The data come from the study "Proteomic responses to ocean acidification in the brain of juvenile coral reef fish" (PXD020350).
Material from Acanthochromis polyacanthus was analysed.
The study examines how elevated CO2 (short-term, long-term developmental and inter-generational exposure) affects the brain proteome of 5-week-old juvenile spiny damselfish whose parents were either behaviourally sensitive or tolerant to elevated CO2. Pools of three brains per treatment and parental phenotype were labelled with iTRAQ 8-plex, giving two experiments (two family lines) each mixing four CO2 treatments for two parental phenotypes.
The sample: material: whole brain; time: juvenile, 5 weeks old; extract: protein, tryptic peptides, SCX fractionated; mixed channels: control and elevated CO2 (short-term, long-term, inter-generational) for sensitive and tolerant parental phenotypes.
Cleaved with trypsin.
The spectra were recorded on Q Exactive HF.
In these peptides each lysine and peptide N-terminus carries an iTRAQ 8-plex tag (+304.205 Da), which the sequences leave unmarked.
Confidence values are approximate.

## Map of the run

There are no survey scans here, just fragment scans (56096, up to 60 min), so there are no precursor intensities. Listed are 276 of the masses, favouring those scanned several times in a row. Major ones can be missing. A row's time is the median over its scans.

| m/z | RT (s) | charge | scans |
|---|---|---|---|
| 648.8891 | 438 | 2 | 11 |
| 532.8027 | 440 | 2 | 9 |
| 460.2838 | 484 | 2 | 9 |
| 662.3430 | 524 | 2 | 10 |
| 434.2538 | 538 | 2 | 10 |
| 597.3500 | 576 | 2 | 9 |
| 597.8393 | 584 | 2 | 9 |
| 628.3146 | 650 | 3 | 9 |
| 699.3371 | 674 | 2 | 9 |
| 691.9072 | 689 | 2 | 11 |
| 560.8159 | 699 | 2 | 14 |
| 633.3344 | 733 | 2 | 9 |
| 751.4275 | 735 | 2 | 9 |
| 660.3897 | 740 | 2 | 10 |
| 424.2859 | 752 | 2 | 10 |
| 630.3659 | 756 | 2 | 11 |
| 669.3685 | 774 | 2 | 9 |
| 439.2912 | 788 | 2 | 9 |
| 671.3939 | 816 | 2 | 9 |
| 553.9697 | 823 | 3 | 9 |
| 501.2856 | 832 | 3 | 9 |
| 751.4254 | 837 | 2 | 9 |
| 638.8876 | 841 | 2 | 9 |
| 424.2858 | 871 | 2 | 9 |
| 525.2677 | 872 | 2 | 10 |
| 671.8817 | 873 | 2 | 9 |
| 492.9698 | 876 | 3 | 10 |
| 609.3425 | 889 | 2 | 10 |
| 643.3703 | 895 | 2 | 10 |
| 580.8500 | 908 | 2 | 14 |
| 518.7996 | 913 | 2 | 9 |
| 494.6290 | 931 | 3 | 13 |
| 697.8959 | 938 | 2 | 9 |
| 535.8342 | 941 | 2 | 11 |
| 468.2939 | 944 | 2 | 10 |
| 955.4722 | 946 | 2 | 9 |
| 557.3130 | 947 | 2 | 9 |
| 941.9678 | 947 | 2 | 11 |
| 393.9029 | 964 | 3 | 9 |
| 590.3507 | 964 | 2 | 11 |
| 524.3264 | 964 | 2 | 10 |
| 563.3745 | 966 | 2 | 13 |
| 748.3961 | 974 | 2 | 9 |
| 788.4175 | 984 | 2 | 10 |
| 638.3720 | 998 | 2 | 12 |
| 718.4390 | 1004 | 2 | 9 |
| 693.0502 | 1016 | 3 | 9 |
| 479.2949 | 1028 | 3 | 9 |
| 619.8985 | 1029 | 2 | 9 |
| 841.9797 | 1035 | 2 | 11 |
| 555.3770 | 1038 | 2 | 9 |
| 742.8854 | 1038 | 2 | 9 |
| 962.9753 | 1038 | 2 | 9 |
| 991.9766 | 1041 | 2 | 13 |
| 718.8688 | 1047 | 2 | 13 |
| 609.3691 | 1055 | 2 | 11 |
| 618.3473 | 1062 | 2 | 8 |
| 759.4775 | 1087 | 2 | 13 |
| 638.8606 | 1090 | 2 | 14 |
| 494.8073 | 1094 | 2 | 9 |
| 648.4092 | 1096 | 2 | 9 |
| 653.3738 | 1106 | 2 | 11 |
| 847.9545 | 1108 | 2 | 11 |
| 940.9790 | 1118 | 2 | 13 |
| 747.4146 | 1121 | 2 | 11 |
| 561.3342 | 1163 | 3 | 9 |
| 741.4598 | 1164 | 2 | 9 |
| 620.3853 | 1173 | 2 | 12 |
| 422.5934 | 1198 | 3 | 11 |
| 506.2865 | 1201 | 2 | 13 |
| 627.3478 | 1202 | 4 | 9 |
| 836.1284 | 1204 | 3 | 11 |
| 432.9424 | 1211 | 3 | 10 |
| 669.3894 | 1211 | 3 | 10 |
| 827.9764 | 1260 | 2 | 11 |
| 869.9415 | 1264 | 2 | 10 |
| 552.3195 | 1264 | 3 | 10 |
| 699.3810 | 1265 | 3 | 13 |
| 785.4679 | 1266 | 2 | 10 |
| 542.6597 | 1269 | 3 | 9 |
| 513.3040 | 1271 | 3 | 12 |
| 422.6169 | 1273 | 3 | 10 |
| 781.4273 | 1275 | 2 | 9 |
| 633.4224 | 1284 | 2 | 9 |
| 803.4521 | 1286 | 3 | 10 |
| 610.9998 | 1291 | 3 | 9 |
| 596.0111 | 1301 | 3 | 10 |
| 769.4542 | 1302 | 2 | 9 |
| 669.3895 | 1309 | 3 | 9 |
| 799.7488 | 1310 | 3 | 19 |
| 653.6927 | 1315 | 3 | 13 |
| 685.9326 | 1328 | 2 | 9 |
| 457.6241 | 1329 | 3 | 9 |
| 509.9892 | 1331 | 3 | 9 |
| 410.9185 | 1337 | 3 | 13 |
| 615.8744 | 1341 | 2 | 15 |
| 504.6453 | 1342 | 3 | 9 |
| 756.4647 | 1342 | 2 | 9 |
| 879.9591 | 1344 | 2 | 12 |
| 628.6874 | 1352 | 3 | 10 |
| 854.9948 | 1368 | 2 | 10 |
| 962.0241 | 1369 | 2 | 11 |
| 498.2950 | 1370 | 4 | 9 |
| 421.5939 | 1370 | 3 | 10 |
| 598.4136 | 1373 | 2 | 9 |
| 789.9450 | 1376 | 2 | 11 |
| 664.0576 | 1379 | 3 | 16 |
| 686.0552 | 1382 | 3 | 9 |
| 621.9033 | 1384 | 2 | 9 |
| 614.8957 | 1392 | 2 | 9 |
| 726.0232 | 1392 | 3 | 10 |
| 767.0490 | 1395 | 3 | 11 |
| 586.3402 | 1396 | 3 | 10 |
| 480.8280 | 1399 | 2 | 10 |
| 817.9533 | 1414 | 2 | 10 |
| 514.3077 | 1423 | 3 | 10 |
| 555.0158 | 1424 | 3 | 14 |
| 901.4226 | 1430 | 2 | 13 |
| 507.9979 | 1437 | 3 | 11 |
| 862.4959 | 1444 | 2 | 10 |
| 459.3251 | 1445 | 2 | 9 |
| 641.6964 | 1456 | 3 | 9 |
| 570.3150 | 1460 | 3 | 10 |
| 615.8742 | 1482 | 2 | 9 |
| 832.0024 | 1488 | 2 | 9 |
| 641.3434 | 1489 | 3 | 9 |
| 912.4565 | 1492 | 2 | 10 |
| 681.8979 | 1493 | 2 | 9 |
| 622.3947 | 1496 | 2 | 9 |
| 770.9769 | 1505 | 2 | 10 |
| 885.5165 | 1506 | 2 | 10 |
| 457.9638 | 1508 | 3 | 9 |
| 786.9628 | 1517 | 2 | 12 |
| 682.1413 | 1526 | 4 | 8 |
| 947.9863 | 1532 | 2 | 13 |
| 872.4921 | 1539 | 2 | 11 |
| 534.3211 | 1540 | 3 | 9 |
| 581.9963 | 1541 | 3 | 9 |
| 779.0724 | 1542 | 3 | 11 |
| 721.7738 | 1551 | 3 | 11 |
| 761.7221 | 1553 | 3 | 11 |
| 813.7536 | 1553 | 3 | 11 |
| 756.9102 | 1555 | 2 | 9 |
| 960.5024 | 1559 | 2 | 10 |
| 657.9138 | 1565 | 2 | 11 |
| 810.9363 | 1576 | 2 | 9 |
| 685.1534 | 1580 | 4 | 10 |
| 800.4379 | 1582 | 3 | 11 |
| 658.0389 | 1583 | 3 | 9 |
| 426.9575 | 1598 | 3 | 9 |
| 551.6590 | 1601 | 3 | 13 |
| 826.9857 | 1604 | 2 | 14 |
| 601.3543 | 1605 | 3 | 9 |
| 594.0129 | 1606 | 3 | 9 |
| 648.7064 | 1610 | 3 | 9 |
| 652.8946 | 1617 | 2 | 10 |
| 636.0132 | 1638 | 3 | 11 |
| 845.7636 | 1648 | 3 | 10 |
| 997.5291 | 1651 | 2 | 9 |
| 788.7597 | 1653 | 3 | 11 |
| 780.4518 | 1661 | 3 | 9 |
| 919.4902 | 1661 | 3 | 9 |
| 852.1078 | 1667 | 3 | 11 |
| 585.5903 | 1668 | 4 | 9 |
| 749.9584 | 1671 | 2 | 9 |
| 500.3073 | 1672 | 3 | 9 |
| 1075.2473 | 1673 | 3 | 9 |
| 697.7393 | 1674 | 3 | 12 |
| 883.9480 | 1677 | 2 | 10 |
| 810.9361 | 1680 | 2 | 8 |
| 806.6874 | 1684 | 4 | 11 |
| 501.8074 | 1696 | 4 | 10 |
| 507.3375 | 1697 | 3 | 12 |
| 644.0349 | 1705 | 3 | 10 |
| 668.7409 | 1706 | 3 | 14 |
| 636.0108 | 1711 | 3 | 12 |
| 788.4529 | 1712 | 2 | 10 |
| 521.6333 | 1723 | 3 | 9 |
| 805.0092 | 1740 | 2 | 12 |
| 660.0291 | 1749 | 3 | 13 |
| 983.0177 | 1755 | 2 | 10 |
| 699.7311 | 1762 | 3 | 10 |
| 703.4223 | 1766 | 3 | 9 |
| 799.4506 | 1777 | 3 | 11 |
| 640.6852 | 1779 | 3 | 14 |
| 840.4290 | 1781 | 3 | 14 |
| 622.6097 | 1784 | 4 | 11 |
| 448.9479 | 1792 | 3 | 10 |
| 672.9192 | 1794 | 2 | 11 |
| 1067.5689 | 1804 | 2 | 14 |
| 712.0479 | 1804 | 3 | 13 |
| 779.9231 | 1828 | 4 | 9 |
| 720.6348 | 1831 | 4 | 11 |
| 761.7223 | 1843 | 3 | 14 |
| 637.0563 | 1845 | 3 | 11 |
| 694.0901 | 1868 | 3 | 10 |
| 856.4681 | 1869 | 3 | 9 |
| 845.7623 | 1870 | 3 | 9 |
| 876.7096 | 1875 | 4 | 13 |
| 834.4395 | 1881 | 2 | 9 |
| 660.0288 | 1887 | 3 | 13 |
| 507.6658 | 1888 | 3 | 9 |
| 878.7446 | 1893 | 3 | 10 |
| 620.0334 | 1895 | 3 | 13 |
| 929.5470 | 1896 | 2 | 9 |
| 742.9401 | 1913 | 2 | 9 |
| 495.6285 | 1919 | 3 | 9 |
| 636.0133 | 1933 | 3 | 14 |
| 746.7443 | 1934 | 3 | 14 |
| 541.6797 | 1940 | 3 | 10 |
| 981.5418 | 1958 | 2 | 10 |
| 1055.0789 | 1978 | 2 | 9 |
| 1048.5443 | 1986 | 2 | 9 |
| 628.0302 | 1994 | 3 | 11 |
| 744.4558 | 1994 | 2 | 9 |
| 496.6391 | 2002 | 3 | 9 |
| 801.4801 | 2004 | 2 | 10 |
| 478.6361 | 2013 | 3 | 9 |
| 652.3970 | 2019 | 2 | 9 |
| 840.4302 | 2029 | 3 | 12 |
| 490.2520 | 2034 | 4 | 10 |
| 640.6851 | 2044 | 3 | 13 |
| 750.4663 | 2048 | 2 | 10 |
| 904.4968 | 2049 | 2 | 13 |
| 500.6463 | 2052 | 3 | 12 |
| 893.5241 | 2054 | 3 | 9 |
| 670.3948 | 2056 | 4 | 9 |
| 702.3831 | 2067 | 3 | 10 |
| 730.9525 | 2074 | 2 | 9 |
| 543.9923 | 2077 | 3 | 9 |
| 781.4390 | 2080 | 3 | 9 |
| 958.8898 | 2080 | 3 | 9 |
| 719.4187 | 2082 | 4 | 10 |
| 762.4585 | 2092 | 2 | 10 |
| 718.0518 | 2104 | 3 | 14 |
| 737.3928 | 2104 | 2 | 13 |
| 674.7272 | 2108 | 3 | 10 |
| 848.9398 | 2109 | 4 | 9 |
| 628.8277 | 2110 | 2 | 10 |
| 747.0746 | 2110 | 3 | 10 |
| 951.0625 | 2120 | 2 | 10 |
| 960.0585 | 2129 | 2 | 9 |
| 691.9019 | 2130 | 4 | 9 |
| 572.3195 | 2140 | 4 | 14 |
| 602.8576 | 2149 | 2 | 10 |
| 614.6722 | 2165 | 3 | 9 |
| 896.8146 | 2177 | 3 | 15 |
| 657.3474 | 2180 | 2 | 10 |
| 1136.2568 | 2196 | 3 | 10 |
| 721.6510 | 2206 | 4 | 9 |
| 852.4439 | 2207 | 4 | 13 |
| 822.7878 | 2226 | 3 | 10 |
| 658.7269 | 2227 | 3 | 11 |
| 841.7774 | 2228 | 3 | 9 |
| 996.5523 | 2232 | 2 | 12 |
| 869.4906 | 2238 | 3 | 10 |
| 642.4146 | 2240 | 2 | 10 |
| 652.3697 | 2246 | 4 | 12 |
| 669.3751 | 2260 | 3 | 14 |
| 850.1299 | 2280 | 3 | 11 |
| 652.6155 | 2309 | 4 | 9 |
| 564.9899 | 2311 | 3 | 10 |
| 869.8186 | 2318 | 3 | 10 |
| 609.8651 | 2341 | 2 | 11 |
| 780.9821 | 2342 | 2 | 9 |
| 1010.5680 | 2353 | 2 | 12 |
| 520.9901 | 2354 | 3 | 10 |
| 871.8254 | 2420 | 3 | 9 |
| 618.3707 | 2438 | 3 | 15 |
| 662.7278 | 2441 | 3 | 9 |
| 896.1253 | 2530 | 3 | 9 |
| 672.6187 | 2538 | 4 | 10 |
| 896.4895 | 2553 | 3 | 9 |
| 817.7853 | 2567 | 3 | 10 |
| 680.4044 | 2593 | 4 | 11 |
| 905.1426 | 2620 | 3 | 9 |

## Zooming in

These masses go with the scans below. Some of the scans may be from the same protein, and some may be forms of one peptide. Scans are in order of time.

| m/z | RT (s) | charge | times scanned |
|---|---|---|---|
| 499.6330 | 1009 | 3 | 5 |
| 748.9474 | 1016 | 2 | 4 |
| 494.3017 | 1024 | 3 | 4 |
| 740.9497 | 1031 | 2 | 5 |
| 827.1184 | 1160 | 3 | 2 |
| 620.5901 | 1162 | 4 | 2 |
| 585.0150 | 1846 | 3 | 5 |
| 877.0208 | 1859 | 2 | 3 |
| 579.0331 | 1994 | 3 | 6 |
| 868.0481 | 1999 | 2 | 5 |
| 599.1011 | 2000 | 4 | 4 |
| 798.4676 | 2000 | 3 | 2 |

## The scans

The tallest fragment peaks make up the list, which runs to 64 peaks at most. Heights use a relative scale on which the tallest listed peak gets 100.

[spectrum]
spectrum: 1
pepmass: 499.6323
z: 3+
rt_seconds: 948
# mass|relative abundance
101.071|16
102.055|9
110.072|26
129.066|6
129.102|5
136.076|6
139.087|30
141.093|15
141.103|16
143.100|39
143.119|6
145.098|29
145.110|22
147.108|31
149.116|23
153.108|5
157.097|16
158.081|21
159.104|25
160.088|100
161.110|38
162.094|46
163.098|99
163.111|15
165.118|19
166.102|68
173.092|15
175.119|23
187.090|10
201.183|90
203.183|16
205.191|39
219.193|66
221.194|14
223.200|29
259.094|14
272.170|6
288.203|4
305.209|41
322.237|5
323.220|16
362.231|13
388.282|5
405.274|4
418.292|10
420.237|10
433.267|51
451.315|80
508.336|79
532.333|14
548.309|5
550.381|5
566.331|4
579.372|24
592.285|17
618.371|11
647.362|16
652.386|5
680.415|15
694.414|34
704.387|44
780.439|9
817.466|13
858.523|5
Fragment annotation: 451.32 (y1 +K); 508.34 (y2 +G); 579.37 (y3 +A); 680.42 (y4 +T); 433.27 (b1 +Q); 532.33 (b2 +V); 647.36 (b3 +D); 704.39 (b4 +G); 817.47 (b5 +L); 405.27 (a1); 101.07 (imm Q); 305.21 (cleaved tag)
Call: QVDGLTAGK
Conf.: almost certain, 99%
Competing matches: none

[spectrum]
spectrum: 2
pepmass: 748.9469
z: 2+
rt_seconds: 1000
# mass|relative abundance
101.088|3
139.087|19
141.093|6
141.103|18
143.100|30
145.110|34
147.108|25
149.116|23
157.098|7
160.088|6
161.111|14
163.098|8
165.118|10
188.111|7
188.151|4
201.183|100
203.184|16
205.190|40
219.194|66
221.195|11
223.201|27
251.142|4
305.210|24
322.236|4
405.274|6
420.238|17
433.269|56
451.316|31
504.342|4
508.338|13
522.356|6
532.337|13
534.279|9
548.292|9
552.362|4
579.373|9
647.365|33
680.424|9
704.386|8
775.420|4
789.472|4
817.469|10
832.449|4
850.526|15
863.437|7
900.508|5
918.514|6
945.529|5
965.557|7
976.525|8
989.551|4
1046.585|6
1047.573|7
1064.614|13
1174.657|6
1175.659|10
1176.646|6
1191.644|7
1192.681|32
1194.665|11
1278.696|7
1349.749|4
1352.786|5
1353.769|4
The same neutral mass as scan 1, at another charge. Shared peaks include scan 1's b2, b3, b4, b5, y1, y2, y3 and y4.
Fragment annotation: 451.32 (y1 +K); 508.34 (y2 +G); 579.37 (y3 +A); 680.42 (y4 +T); 850.53 (y6 +GL); 965.56 (y7 +D); 1064.61 (y8 +V); 433.27 (b1 +Q); 532.34 (b2 +V); 647.37 (b3 +D); 704.39 (b4 +G); 817.47 (b5 +L); 918.51 (b6 +T); 989.55 (b7 +A); 900.51 (b6-H2O); 405.27 (a1); 504.34 (a2); 789.47 (a5); 305.21 (cleaved tag)
Call: QVDGLTAGK
Conf.: almost certain, 99%
Competing matches: none

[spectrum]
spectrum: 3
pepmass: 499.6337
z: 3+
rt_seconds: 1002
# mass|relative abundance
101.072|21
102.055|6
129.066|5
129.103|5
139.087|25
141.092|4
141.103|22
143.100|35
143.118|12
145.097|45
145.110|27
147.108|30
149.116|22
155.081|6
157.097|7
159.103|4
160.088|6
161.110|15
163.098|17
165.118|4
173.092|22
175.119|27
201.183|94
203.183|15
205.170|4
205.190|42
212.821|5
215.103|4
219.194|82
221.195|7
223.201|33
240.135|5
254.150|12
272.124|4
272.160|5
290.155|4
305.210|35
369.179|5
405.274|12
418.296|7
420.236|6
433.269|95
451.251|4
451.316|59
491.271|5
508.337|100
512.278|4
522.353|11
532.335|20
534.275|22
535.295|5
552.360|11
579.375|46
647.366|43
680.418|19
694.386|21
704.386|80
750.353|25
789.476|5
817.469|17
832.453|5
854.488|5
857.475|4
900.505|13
The same neutral mass as scan 2, at another charge and at about the same time. The peaks in common include scan 2's b2, b3, b4, b5, y1, y2, y3 and y4.
Fragment annotation: 451.32 (y1 +K); 508.34 (y2 +G); 579.38 (y3 +A); 680.42 (y4 +T); 433.27 (b1 +Q); 532.34 (b2 +V); 647.37 (b3 +D); 704.39 (b4 +G); 817.47 (b5 +L); 900.51 (b6-H2O); 405.27 (a1); 789.48 (a5); 254.15 (GLT-H2O internal); 272.12 (VDG internal); 272.16 (GLT internal); 101.07 (imm Q); 305.21 (cleaved tag)
Call: QVDGLTAGK
Conf.: almost certain, 99%
Competing matches: none

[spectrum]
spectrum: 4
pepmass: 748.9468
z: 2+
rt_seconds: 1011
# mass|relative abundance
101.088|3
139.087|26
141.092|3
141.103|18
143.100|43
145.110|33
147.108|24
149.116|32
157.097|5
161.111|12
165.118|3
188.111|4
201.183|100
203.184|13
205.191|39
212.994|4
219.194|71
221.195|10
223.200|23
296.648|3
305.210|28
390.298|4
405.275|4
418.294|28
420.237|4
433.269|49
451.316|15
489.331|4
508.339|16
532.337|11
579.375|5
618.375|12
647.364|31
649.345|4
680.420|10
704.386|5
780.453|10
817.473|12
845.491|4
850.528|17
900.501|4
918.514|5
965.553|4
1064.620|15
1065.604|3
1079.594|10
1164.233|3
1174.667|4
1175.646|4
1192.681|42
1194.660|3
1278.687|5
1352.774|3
Same precursor as scan 2 and at about the same time. Shared peaks include scan 2's b6, y1, y2, y3, y4, y6, y7 and y8.
Fragment annotation: 451.32 (y1 +K); 508.34 (y2 +G); 579.38 (y3 +A); 680.42 (y4 +T); 850.53 (y6 +GL); 965.55 (y7 +D); 1064.62 (y8 +V); 433.27 (b1 +Q); 532.34 (b2 +V); 647.36 (b3 +D); 704.39 (b4 +G); 817.47 (b5 +L); 918.51 (b6 +T); 900.50 (b6-H2O); 405.28 (a1); 305.21 (cleaved tag)
Call: QVDGLTAGK
Conf.: almost certain, 99%
Competing matches: none

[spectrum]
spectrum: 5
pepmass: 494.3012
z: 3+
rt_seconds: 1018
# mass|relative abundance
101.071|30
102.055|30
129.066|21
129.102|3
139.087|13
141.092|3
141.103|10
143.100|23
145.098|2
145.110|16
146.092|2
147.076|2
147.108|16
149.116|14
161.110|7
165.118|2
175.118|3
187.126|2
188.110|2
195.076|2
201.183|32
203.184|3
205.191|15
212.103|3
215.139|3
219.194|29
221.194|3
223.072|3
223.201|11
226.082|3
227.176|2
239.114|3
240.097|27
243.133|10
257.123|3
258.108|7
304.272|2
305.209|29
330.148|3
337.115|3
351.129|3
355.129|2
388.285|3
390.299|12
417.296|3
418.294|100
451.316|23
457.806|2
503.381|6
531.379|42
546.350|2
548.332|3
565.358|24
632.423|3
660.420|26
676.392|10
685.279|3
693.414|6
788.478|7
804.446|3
Fragment annotation: 451.32 (y1 +K); 565.36 (y2 +N); 693.41 (y3 +Q); 418.29 (b1 +L); 531.38 (b2 +L); 660.42 (b3 +E); 788.48 (b4 +Q); 548.33 (y2-NH3); 676.39 (y3-NH3); 804.45 (y4-NH3); 390.30 (a1); 503.38 (a2); 632.42 (a3); 101.07 (imm Q); 102.06 (imm E); 305.21 (cleaved tag)
Call: LLEQQNK
Conf.: almost certain, 99%
Competing matches: none

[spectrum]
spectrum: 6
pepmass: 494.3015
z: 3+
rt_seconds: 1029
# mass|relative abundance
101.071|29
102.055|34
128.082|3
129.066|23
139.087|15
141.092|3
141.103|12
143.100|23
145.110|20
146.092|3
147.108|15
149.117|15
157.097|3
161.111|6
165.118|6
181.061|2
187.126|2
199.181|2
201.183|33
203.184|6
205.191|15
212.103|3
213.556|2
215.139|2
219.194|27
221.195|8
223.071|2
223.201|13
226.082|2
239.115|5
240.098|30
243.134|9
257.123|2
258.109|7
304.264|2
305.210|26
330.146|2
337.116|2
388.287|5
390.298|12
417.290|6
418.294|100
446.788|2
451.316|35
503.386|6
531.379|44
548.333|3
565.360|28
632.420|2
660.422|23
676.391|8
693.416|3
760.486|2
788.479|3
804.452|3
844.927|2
Same precursor as scan 5 and at about the same time. Recurring here: that scan's b1, b2, b3, b4, y1, y2 and y3.
Fragment annotation: 451.32 (y1 +K); 565.36 (y2 +N); 693.42 (y3 +Q); 418.29 (b1 +L); 531.38 (b2 +L); 660.42 (b3 +E); 788.48 (b4 +Q); 548.33 (y2-NH3); 676.39 (y3-NH3); 804.45 (y4-NH3); 390.30 (a1); 503.39 (a2); 632.42 (a3); 760.49 (a4); 101.07 (imm Q); 102.06 (imm E); 305.21 (cleaved tag)
Call: LLEQQNK
Conf.: almost certain, 99%
Competing matches: none

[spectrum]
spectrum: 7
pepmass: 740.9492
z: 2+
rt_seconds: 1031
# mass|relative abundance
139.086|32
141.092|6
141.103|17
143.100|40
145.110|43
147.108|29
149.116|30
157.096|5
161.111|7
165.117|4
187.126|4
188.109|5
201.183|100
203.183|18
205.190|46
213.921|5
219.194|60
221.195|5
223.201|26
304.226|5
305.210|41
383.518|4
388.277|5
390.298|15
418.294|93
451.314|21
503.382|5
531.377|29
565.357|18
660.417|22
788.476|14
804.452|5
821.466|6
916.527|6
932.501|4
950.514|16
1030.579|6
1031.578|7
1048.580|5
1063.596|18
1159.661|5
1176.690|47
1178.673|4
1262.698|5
The same neutral mass as scan 6, at another charge and at about the same time. The peaks in common include scan 6's b1, b2, b3, b4, y1 and y2.
Fragment annotation: 451.31 (y1 +K); 565.36 (y2 +N); 821.47 (y4 +QQ); 950.51 (y5 +E); 1063.60 (y6 +L); 418.29 (b1 +L); 531.38 (b2 +L); 660.42 (b3 +E); 788.48 (b4 +Q); 916.53 (b5 +Q); 1030.58 (b6 +N); 804.45 (y4-NH3); 932.50 (y5-H2O); 390.30 (a1); 503.38 (a2); 305.21 (cleaved tag); 1031.58 (b6 M+1)
Call: LLEQQNK
Conf.: almost certain, 99%
Competing matches: none

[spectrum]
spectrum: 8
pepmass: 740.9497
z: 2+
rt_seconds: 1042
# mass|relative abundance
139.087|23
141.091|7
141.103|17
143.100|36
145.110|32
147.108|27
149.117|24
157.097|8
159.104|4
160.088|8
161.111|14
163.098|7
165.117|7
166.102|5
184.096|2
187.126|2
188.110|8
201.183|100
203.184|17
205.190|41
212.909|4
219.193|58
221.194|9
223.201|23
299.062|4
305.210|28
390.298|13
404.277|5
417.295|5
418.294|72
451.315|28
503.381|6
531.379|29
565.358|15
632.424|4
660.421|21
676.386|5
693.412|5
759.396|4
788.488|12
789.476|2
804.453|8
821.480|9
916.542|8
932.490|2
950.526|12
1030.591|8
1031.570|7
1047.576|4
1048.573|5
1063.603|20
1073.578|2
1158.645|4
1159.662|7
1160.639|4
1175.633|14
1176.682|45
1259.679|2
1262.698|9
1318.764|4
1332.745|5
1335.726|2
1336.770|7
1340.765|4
The same precursor as scan 7 and at about the same time. Recurring here: scan 7's b4, b5, b6, y1, y2, y4, y5 and y6.
Fragment annotation: 451.32 (y1 +K); 565.36 (y2 +N); 693.41 (y3 +Q); 821.48 (y4 +Q); 950.53 (y5 +E); 1063.60 (y6 +L); 418.29 (b1 +L); 531.38 (b2 +L); 660.42 (b3 +E); 788.49 (b4 +Q); 916.54 (b5 +Q); 1030.59 (b6 +N); 676.39 (y3-NH3); 804.45 (y4-NH3); 390.30 (a1); 503.38 (a2); 632.42 (a3); 305.21 (cleaved tag)
Call: LLEQQNK
Conf.: almost certain, 99%
Competing matches: none

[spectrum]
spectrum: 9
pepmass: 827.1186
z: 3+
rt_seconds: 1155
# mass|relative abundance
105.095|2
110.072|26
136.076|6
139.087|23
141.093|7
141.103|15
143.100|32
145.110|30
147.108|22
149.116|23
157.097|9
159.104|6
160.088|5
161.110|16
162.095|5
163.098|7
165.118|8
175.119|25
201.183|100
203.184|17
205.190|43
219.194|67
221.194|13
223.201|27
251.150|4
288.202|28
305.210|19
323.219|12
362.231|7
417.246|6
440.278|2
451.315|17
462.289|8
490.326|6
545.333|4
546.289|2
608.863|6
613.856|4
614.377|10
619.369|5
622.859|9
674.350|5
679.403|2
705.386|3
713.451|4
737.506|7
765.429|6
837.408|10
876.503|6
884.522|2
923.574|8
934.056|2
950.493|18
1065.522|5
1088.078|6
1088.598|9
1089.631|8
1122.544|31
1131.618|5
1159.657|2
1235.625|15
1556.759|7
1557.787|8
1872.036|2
Fragment annotation: 175.12 (y1 +R); 288.20 (y2 +L); 417.25 (y3 +E); 546.29 (y4 +E); 674.35 (y5 +Q); 837.41 (y6 +Y); 950.49 (y7 +I); 1065.52 (y8 +D); 1122.54 (y9 +G); 1235.63 (y10 +L); 1556.76 (y13 +PSH); 362.23 (b1 +G); 923.57 (b3 +KE); 462.29 (b3++); 622.86 (b6++ +PSH); 679.40 (b7++ +L); 765.43 (b9++ +GD); 1089.63 (b5-H2O); 545.33 (b5-H2O++); 613.86 (b6-H2O++); 1088.08 (b14-NH3++); 110.07 (imm H); 136.08 (imm Y); 305.21 (cleaved tag)
Call: GKEPSHLGDIYQEELR
Conf.: almost certain, 99%
Competing matches: none

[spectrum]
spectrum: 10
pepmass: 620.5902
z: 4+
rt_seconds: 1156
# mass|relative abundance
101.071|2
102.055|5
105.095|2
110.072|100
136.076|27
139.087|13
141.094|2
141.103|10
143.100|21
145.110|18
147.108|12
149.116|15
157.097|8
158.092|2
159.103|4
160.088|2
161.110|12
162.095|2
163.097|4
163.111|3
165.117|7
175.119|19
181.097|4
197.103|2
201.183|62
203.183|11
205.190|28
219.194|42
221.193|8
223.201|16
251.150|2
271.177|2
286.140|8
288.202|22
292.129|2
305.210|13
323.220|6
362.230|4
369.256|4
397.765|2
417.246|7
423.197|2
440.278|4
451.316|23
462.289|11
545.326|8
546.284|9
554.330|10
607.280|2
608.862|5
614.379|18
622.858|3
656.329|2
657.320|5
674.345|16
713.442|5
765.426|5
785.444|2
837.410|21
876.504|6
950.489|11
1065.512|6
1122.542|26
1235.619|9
The same neutral mass as scan 9, at another charge and at about the same time. Recurring here: scan 9's y3, y4, y5, y6, y7, y8, y9 and y10.
Fragment annotation: 175.12 (y1 +R); 288.20 (y2 +L); 417.25 (y3 +E); 546.28 (y4 +E); 674.35 (y5 +Q); 837.41 (y6 +Y); 950.49 (y7 +I); 1065.51 (y8 +D); 1122.54 (y9 +G); 1235.62 (y10 +L); 362.23 (b1 +G); 397.77 (b2++ +K); 462.29 (b3++ +E); 554.33 (b5++ +PS); 622.86 (b6++ +H); 765.43 (b9++ +LGD); 158.09 (y1-NH3); 271.18 (y2-NH3); 656.33 (y5-H2O); 657.32 (y5-NH3); 545.33 (b5-H2O++); 251.15 (HL internal); 286.14 (LGD internal); 292.13 (YQ internal); 423.20 (HLGD internal); 607.28 (PSHLGD internal); 101.07 (imm Q); 102.06 (imm E); 110.07 (imm H); 136.08 (imm Y); 305.21 (cleaved tag)
Call: GKEPSHLGDIYQEELR
Conf.: almost certain, 99%
Competing matches: none

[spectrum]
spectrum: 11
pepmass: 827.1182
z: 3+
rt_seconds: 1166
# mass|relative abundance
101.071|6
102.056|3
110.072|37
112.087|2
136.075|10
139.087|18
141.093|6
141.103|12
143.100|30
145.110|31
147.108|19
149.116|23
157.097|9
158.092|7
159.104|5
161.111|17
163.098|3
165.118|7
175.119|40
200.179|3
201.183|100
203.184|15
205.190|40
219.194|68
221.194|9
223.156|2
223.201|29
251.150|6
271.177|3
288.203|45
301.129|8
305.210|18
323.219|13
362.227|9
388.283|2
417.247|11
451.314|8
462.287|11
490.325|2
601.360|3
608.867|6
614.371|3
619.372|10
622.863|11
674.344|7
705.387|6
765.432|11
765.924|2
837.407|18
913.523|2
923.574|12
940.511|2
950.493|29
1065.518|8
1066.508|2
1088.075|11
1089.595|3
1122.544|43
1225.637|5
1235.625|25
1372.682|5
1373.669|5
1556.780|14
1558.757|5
Same neutral mass as scan 10, at another charge and at about the same time. Recurring here: that scan's y2, y3, y5, y6, y7, y8, y9 and y10.
Fragment annotation: 175.12 (y1 +R); 288.20 (y2 +L); 417.25 (y3 +E); 674.34 (y5 +QE); 837.41 (y6 +Y); 950.49 (y7 +I); 1065.52 (y8 +D); 1122.54 (y9 +G); 1235.63 (y10 +L); 1372.68 (y11 +H); 1556.78 (y13 +PS); 362.23 (b1 +G); 923.57 (b3 +KE); 462.29 (b3++); 622.86 (b6++ +PSH); 765.43 (b9++ +LGD); 158.09 (y1-NH3); 271.18 (y2-NH3); 1088.08 (b14-NH3++); 101.07 (imm Q); 102.06 (imm E); 110.07 (imm H); 112.09 (imm R-NH3); 136.08 (imm Y); 305.21 (cleaved tag)
Call: GKEPSHLGDIYQEELR
Conf.: almost certain, 99%
Competing matches: none

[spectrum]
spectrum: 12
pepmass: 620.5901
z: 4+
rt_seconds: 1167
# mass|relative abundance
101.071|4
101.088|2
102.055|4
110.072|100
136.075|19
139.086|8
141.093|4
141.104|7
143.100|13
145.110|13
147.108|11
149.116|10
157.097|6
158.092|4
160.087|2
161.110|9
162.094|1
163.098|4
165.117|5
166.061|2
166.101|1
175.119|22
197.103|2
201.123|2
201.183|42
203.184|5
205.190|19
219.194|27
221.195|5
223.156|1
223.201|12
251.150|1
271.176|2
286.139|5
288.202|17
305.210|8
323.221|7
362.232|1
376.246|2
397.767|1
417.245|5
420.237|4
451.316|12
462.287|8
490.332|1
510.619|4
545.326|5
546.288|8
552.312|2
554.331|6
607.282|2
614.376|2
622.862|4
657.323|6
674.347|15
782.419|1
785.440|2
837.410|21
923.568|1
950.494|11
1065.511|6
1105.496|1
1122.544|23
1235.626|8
The same precursor as scan 10 and at about the same time. Shared peaks include that scan's y3, y4, y5, y6, y7, y8, y9 and y10.
Fragment annotation: 175.12 (y1 +R); 288.20 (y2 +L); 417.25 (y3 +E); 546.29 (y4 +E); 674.35 (y5 +Q); 837.41 (y6 +Y); 950.49 (y7 +I); 1065.51 (y8 +D); 1122.54 (y9 +G); 1235.63 (y10 +L); 362.23 (b1 +G); 397.77 (b2++ +K); 923.57 (b3 +E); 462.29 (b3++); 554.33 (b5++ +PS); 622.86 (b6++ +H); 510.62 (b9+++ +LGD); 158.09 (y1-NH3); 271.18 (y2-NH3); 657.32 (y5-NH3); 1105.50 (y9-NH3); 545.33 (b5-H2O++); 223.16 (HL-CO internal); 251.15 (HL internal); 286.14 (LGD internal); 607.28 (PSHLGD internal); 101.07 (imm Q); 102.06 (imm E); 110.07 (imm H); 136.08 (imm Y); 305.21 (cleaved tag)
Call: GKEPSHLGDIYQEELR
Conf.: almost certain, 99%
Competing matches: none

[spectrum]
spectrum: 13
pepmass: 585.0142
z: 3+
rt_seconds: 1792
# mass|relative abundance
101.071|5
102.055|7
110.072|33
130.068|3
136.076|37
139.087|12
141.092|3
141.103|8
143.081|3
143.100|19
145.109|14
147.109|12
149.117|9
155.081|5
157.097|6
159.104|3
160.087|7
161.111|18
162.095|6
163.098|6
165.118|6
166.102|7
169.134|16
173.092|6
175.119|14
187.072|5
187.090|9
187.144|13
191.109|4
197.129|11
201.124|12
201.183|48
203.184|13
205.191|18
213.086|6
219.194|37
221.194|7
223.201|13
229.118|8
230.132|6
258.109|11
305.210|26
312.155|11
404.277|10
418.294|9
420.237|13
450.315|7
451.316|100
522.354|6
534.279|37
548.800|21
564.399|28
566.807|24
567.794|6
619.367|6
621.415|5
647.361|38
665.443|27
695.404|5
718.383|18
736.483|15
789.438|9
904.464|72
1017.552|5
Fragment annotation: 451.32 (y1 +K); 564.40 (y2 +L); 665.44 (y3 +T); 736.48 (y4 +A); 420.24 (b1 +D); 534.28 (b2 +N); 647.36 (b3 +L); 789.44 (b5 +AA); 904.46 (b6 +D); 1017.55 (b7 +L); 619.37 (a3); 258.11 (AAD internal); 305.21 (cleaved tag)
Call: DNLAADLATLK
Conf.: almost certain, 99%
Competing matches: none

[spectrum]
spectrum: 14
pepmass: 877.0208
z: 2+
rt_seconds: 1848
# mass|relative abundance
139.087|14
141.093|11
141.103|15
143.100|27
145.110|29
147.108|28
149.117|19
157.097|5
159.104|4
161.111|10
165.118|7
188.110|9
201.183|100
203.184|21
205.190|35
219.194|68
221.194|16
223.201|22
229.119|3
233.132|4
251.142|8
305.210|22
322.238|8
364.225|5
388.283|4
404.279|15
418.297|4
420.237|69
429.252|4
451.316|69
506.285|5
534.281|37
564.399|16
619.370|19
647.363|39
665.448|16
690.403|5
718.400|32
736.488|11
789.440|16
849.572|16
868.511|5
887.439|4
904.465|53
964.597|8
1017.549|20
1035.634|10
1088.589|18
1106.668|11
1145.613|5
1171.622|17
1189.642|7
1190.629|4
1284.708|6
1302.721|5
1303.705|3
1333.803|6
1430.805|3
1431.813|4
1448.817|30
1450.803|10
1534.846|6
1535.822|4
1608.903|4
The same neutral mass as scan 13, at another charge. Shared peaks include scan 13's b3, b5, b6, b7, y1, y2, y3 and y4.
Fragment annotation: 451.32 (y1 +K); 564.40 (y2 +L); 665.45 (y3 +T); 736.49 (y4 +A); 849.57 (y5 +L); 964.60 (y6 +D); 1035.63 (y7 +A); 1106.67 (y8 +A); 1333.80 (y10 +NL); 420.24 (b1 +D); 534.28 (b2 +N); 647.36 (b3 +L); 718.40 (b4 +A); 789.44 (b5 +A); 904.47 (b6 +D); 1017.55 (b7 +L); 1088.59 (b8 +A); 1189.64 (b9 +T); 1302.72 (b10 +L); 887.44 (b6-NH3); 1171.62 (b9-H2O); 1284.71 (b10-H2O); 506.29 (a2); 619.37 (a3); 690.40 (a4); 868.51 (precursor-NH3++); 229.12 (DL internal); 305.21 (cleaved tag)
Call: DNLAADLATLK
Conf.: almost certain, 99%
Competing matches: none

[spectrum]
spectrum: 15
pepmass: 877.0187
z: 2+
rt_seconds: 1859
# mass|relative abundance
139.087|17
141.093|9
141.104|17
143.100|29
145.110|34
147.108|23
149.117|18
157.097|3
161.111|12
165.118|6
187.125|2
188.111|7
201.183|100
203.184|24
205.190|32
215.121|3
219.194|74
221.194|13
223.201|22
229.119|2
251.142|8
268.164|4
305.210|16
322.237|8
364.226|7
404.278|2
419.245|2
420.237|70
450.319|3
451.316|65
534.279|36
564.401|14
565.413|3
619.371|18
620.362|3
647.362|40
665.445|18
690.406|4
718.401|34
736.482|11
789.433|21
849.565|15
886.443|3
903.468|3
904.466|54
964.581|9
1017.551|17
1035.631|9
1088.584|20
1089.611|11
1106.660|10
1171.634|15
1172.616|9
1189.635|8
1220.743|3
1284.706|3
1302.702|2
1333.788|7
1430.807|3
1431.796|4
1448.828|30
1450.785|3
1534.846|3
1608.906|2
The same neutral mass as scan 13, at another charge. Shared peaks include scan 13's b3, b5, b6, b7, y1, y2, y3 and y4.
Fragment annotation: 451.32 (y1 +K); 564.40 (y2 +L); 665.45 (y3 +T); 736.48 (y4 +A); 849.57 (y5 +L); 964.58 (y6 +D); 1035.63 (y7 +A); 1106.66 (y8 +A); 1333.79 (y10 +NL); 420.24 (b1 +D); 534.28 (b2 +N); 647.36 (b3 +L); 718.40 (b4 +A); 789.43 (b5 +A); 904.47 (b6 +D); 1017.55 (b7 +L); 1088.58 (b8 +A); 1189.64 (b9 +T); 1302.70 (b10 +L); 886.44 (b6-H2O); 1172.62 (b9-NH3); 1284.71 (b10-H2O); 619.37 (a3); 690.41 (a4); 229.12 (DL internal); 305.21 (cleaved tag)
Call: DNLAADLATLK
Conf.: almost certain, 99%
Competing matches: none

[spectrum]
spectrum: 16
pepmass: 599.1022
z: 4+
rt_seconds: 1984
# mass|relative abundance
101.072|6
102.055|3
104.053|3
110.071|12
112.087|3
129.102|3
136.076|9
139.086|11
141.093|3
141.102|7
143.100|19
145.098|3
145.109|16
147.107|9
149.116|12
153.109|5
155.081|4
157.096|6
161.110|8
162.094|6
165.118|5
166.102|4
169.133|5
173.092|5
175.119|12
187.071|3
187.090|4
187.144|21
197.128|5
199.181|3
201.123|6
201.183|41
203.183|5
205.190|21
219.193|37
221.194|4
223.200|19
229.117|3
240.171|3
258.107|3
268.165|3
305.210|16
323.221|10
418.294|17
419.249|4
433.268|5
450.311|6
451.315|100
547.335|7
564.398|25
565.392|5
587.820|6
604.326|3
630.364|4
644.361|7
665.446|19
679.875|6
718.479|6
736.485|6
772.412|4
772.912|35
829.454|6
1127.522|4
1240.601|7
Compared with scan 14, this peptide measures about 640.35 Da heavier. Shared peaks include that scan's y1, y2, y3 and y4.
Fragment annotation: 451.32 (y1 +K); 564.40 (y2 +L); 665.45 (y3 +T); 736.49 (y4 +A); 418.29 (b1 +L); 547.34 (b2 +E); 587.82 (b7++); 644.36 (b8++ +L); 679.88 (b9++ +A); 772.91 (b11++ +AD); 829.45 (b12++ +L); 718.48 (y4-H2O); 258.11 (AAD internal); 102.06 (imm E); 112.09 (imm R-NH3); 305.21 (cleaved tag)
Call: LEIERDNLAADLATLK
Conf.: almost certain, 99%
Competing matches: none

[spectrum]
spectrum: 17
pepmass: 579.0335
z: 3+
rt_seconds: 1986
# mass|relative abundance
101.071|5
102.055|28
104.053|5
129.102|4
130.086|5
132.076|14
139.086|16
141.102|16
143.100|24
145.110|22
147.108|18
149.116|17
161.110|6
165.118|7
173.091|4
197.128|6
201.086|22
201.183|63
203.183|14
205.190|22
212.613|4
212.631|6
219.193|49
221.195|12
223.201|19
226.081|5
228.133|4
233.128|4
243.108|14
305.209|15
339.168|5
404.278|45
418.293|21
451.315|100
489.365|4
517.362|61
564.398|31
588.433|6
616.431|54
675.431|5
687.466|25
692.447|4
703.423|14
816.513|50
Fragment annotation: 451.32 (y1 +K); 564.40 (y2 +L); 404.28 (b1 +V); 517.36 (b2 +L); 616.43 (b3 +V); 687.47 (b4 +A); 816.51 (b5 +E); 675.43 (y3-NH3); 489.37 (a2); 588.43 (a3); 173.09 (AE-CO internal); 201.09 (AE internal); 228.13 (LN internal); 243.11 (NQ internal); 101.07 (imm Q); 102.06 (imm E); 305.21 (cleaved tag)
Call: VLVAELNQLK
Conf.: almost certain, 99%
Competing matches: none

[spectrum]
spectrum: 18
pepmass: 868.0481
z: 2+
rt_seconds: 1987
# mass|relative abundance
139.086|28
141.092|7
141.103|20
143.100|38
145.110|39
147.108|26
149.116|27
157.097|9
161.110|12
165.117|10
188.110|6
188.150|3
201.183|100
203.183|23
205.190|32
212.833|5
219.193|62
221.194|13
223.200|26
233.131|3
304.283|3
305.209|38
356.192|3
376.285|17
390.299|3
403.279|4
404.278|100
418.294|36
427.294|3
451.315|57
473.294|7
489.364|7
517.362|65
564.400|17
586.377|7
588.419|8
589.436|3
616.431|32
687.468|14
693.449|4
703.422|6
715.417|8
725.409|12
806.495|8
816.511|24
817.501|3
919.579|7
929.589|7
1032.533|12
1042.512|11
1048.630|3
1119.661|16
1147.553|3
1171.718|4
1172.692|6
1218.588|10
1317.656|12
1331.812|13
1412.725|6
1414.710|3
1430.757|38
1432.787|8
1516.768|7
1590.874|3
The same neutral mass as scan 17, at another charge and at about the same time. Recurring here: scan 17's b1, b2, b3, b4, b5, y1 and y2.
Fragment annotation: 451.32 (y1 +K); 564.40 (y2 +L); 806.50 (y4 +NQ); 919.58 (y5 +L); 1048.63 (y6 +E); 1119.66 (y7 +A); 1331.81 (y9 +LV); 404.28 (b1 +V); 517.36 (b2 +L); 616.43 (b3 +V); 687.47 (b4 +A); 816.51 (b5 +E); 929.59 (b6 +L); 376.29 (a1); 489.36 (a2); 356.19 (LNQ internal); 305.21 (cleaved tag)
Call: VLVAELNQLK
Conf.: almost certain, 99%
Competing matches: none

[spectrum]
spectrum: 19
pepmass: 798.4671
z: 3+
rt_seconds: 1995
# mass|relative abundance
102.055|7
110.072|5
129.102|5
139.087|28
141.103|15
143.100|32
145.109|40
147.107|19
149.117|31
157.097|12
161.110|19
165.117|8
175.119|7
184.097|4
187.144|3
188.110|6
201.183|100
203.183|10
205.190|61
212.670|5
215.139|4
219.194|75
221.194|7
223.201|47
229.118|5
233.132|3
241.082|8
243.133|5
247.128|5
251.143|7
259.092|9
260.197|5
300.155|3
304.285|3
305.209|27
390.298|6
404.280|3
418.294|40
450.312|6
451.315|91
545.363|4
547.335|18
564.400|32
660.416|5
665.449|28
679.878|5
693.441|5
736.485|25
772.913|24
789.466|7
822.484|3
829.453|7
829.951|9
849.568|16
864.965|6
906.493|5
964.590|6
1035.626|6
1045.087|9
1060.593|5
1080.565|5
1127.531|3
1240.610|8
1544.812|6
Same neutral mass as scan 16, at another charge and at about the same time. Shared peaks include that scan's b2, b9++, b11++, b12++, y1, y2, y3 and y4.
Fragment annotation: 451.32 (y1 +K); 564.40 (y2 +L); 665.45 (y3 +T); 736.49 (y4 +A); 849.57 (y5 +L); 964.59 (y6 +D); 1035.63 (y7 +A); 418.29 (b1 +L); 547.34 (b2 +E); 660.42 (b3 +I); 789.47 (b4 +E); 1060.59 (b6 +RD); 679.88 (b9++ +NLA); 1544.81 (b11 +AD); 772.91 (b11++); 829.45 (b12++ +L); 864.97 (b13++ +A); 906.49 (b14-H2O++); 390.30 (a1); 300.16 (ADL internal); 102.06 (imm E); 305.21 (cleaved tag); 829.95 (b12++ M+1)
Call: LEIERDNLAADLATLK
Conf.: almost certain, 99%
Competing matches: none

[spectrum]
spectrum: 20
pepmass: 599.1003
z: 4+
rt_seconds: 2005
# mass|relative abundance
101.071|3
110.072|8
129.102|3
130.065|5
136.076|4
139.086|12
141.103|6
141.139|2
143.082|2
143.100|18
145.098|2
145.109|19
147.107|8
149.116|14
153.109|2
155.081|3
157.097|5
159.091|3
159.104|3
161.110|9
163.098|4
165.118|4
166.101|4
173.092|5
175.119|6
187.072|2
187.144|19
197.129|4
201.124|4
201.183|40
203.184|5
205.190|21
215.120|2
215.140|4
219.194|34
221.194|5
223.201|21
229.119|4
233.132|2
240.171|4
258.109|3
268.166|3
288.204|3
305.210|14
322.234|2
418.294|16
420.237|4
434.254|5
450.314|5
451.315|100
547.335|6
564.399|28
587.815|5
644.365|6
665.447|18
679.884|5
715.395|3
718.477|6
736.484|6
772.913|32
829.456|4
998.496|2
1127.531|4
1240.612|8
The same neutral mass as scan 19, at another charge and at about the same time. Shared peaks include scan 19's b2, b9++, b11++, b12++, y1, y2, y3 and y4.
Fragment annotation: 451.32 (y1 +K); 564.40 (y2 +L); 665.45 (y3 +T); 736.48 (y4 +A); 418.29 (b1 +L); 547.34 (b2 +E); 587.82 (b7++); 644.37 (b8++ +L); 679.88 (b9++ +A); 715.40 (b10++ +A); 772.91 (b11++ +D); 829.46 (b12++ +L); 718.48 (y4-H2O); 258.11 (AAD internal); 305.21 (cleaved tag)
Call: LEIERDNLAADLATLK
Conf.: almost certain, 99%
Competing matches: none

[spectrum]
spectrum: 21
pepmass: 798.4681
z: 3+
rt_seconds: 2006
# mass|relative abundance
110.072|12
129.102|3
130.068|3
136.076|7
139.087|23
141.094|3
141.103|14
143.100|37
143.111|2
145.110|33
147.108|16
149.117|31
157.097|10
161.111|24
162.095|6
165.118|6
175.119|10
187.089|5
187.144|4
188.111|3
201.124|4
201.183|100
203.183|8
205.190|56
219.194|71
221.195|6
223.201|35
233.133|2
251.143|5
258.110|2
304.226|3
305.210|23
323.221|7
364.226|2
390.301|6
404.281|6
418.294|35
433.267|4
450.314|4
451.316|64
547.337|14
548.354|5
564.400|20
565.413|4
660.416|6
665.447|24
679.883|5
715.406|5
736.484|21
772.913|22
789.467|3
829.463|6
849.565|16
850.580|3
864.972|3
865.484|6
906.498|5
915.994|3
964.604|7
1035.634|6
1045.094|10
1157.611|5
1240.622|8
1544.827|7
Same neutral mass as scan 16, in a different charge state and at about the same time. Recurring here: scan 16's b2, b9++, b11++, b12++, y1, y2, y3 and y4.
Fragment annotation: 451.32 (y1 +K); 564.40 (y2 +L); 665.45 (y3 +T); 736.48 (y4 +A); 849.57 (y5 +L); 964.60 (y6 +D); 1035.63 (y7 +A); 418.29 (b1 +L); 547.34 (b2 +E); 660.42 (b3 +I); 789.47 (b4 +E); 679.88 (b9++); 715.41 (b10++ +A); 1544.83 (b11 +D); 772.91 (b11++); 829.46 (b12++ +L); 864.97 (b13++ +A); 1157.61 (b7-NH3); 906.50 (b14-H2O++); 390.30 (a1); 258.11 (AAD internal); 305.21 (cleaved tag)
Call: LEIERDNLAADLATLK
Conf.: almost certain, 99%
Competing matches: none

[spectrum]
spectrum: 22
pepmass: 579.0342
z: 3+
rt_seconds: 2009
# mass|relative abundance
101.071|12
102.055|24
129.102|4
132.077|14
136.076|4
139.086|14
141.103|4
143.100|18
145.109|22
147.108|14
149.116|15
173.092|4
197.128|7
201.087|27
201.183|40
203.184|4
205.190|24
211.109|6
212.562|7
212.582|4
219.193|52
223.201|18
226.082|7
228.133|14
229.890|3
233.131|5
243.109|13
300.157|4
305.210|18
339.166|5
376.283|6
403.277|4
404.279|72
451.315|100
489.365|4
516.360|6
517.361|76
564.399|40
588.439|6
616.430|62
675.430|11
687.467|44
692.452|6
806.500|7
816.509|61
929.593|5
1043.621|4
Same neutral mass as scan 18, at another charge and at about the same time. The peaks in common include that scan's b2, b3, b4, b5, b6, y1, y2 and y4.
Fragment annotation: 451.32 (y1 +K); 564.40 (y2 +L); 692.45 (y3 +Q); 806.50 (y4 +N); 404.28 (b1 +V); 517.36 (b2 +L); 616.43 (b3 +V); 687.47 (b4 +A); 816.51 (b5 +E); 929.59 (b6 +L); 675.43 (y3-NH3); 376.28 (a1); 489.37 (a2); 588.44 (a3); 173.09 (AE-CO internal); 201.09 (AE internal); 228.13 (LN internal); 243.11 (NQ internal); 101.07 (imm Q); 102.06 (imm E); 305.21 (cleaved tag)
Call: VLVAELNQLK
Conf.: almost certain, 99%
Competing matches: none

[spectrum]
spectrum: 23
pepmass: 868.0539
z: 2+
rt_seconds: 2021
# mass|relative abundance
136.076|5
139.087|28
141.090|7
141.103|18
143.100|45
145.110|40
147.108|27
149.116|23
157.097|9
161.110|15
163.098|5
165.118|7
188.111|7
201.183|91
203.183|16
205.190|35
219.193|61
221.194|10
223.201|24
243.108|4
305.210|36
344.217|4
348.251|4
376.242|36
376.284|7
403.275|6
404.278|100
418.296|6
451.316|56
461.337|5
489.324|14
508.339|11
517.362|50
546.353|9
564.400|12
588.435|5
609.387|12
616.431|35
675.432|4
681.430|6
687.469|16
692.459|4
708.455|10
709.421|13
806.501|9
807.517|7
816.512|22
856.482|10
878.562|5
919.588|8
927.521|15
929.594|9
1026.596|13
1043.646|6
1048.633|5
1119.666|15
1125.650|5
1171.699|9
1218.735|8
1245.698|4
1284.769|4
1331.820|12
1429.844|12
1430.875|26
The same precursor as scan 18. The peaks in common include that scan's b6, y1, y2, y4, y5, y6, y7 and y9.
Fragment annotation: 451.32 (y1 +K); 564.40 (y2 +L); 692.46 (y3 +Q); 806.50 (y4 +N); 919.59 (y5 +L); 1048.63 (y6 +E); 1119.67 (y7 +A); 1218.74 (y8 +V); 1331.82 (y9 +L); 404.28 (b1 +V); 517.36 (b2 +L); 616.43 (b3 +V); 687.47 (b4 +A); 816.51 (b5 +E); 929.59 (b6 +L); 1043.65 (b7 +N); 1171.70 (b8 +Q); 1284.77 (b9 +L); 675.43 (y3-NH3); 1026.60 (b7-NH3); 376.28 (a1); 588.44 (a3); 305.21 (cleaved tag)
Call: VLVAELNQLK
Conf.: almost certain, 99%
Competing matches: none

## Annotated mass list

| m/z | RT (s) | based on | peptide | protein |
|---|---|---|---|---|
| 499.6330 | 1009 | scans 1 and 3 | QVDGLTAGK | Glial fibrillary acidic protein (A0A3Q1G9U1) |
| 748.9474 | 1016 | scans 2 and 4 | QVDGLTAGK | Glial fibrillary acidic protein (A0A3Q1G9U1) |
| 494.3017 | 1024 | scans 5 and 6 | LLEQQNK | Glial fibrillary acidic protein (A0A3Q1G9U1) |
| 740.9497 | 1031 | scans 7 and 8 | LLEQQNK | Glial fibrillary acidic protein (A0A3Q1G9U1) |
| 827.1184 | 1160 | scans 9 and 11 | GKEPSHLGDIYQEELR | Glial fibrillary acidic protein (A0A3Q1G9U1) |
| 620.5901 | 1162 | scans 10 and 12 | GKEPSHLGDIYQEELR | Glial fibrillary acidic protein (A0A3Q1G9U1) |
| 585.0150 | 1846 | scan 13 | DNLAADLATLK | Glial fibrillary acidic protein (A0A3Q1G9U1) |
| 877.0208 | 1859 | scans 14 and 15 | DNLAADLATLK | Glial fibrillary acidic protein (A0A3Q1G9U1) |
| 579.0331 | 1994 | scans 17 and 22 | VLVAELNQLK | Glial fibrillary acidic protein (A0A3Q1G9U1) |
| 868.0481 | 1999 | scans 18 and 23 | VLVAELNQLK | Glial fibrillary acidic protein (A0A3Q1G9U1) |
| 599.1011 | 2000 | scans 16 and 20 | LEIERDNLAADLATLK | Glial fibrillary acidic protein (A0A3Q1G9U1) |
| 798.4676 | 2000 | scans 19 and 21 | LEIERDNLAADLATLK | Glial fibrillary acidic protein (A0A3Q1G9U1) |

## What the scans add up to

- Scans 1, 2, 3, 4, 5, 6, 7, 8, 9, 10, 11, 12, 13, 14, 15, 16, 17, 18, 19, 20, 21, 22 and 23: 6 peptides of Glial fibrillary acidic protein (A0A3Q1G9U1). These scans cover residues 109-141, 146-154 and 157-172 of its 456 residues.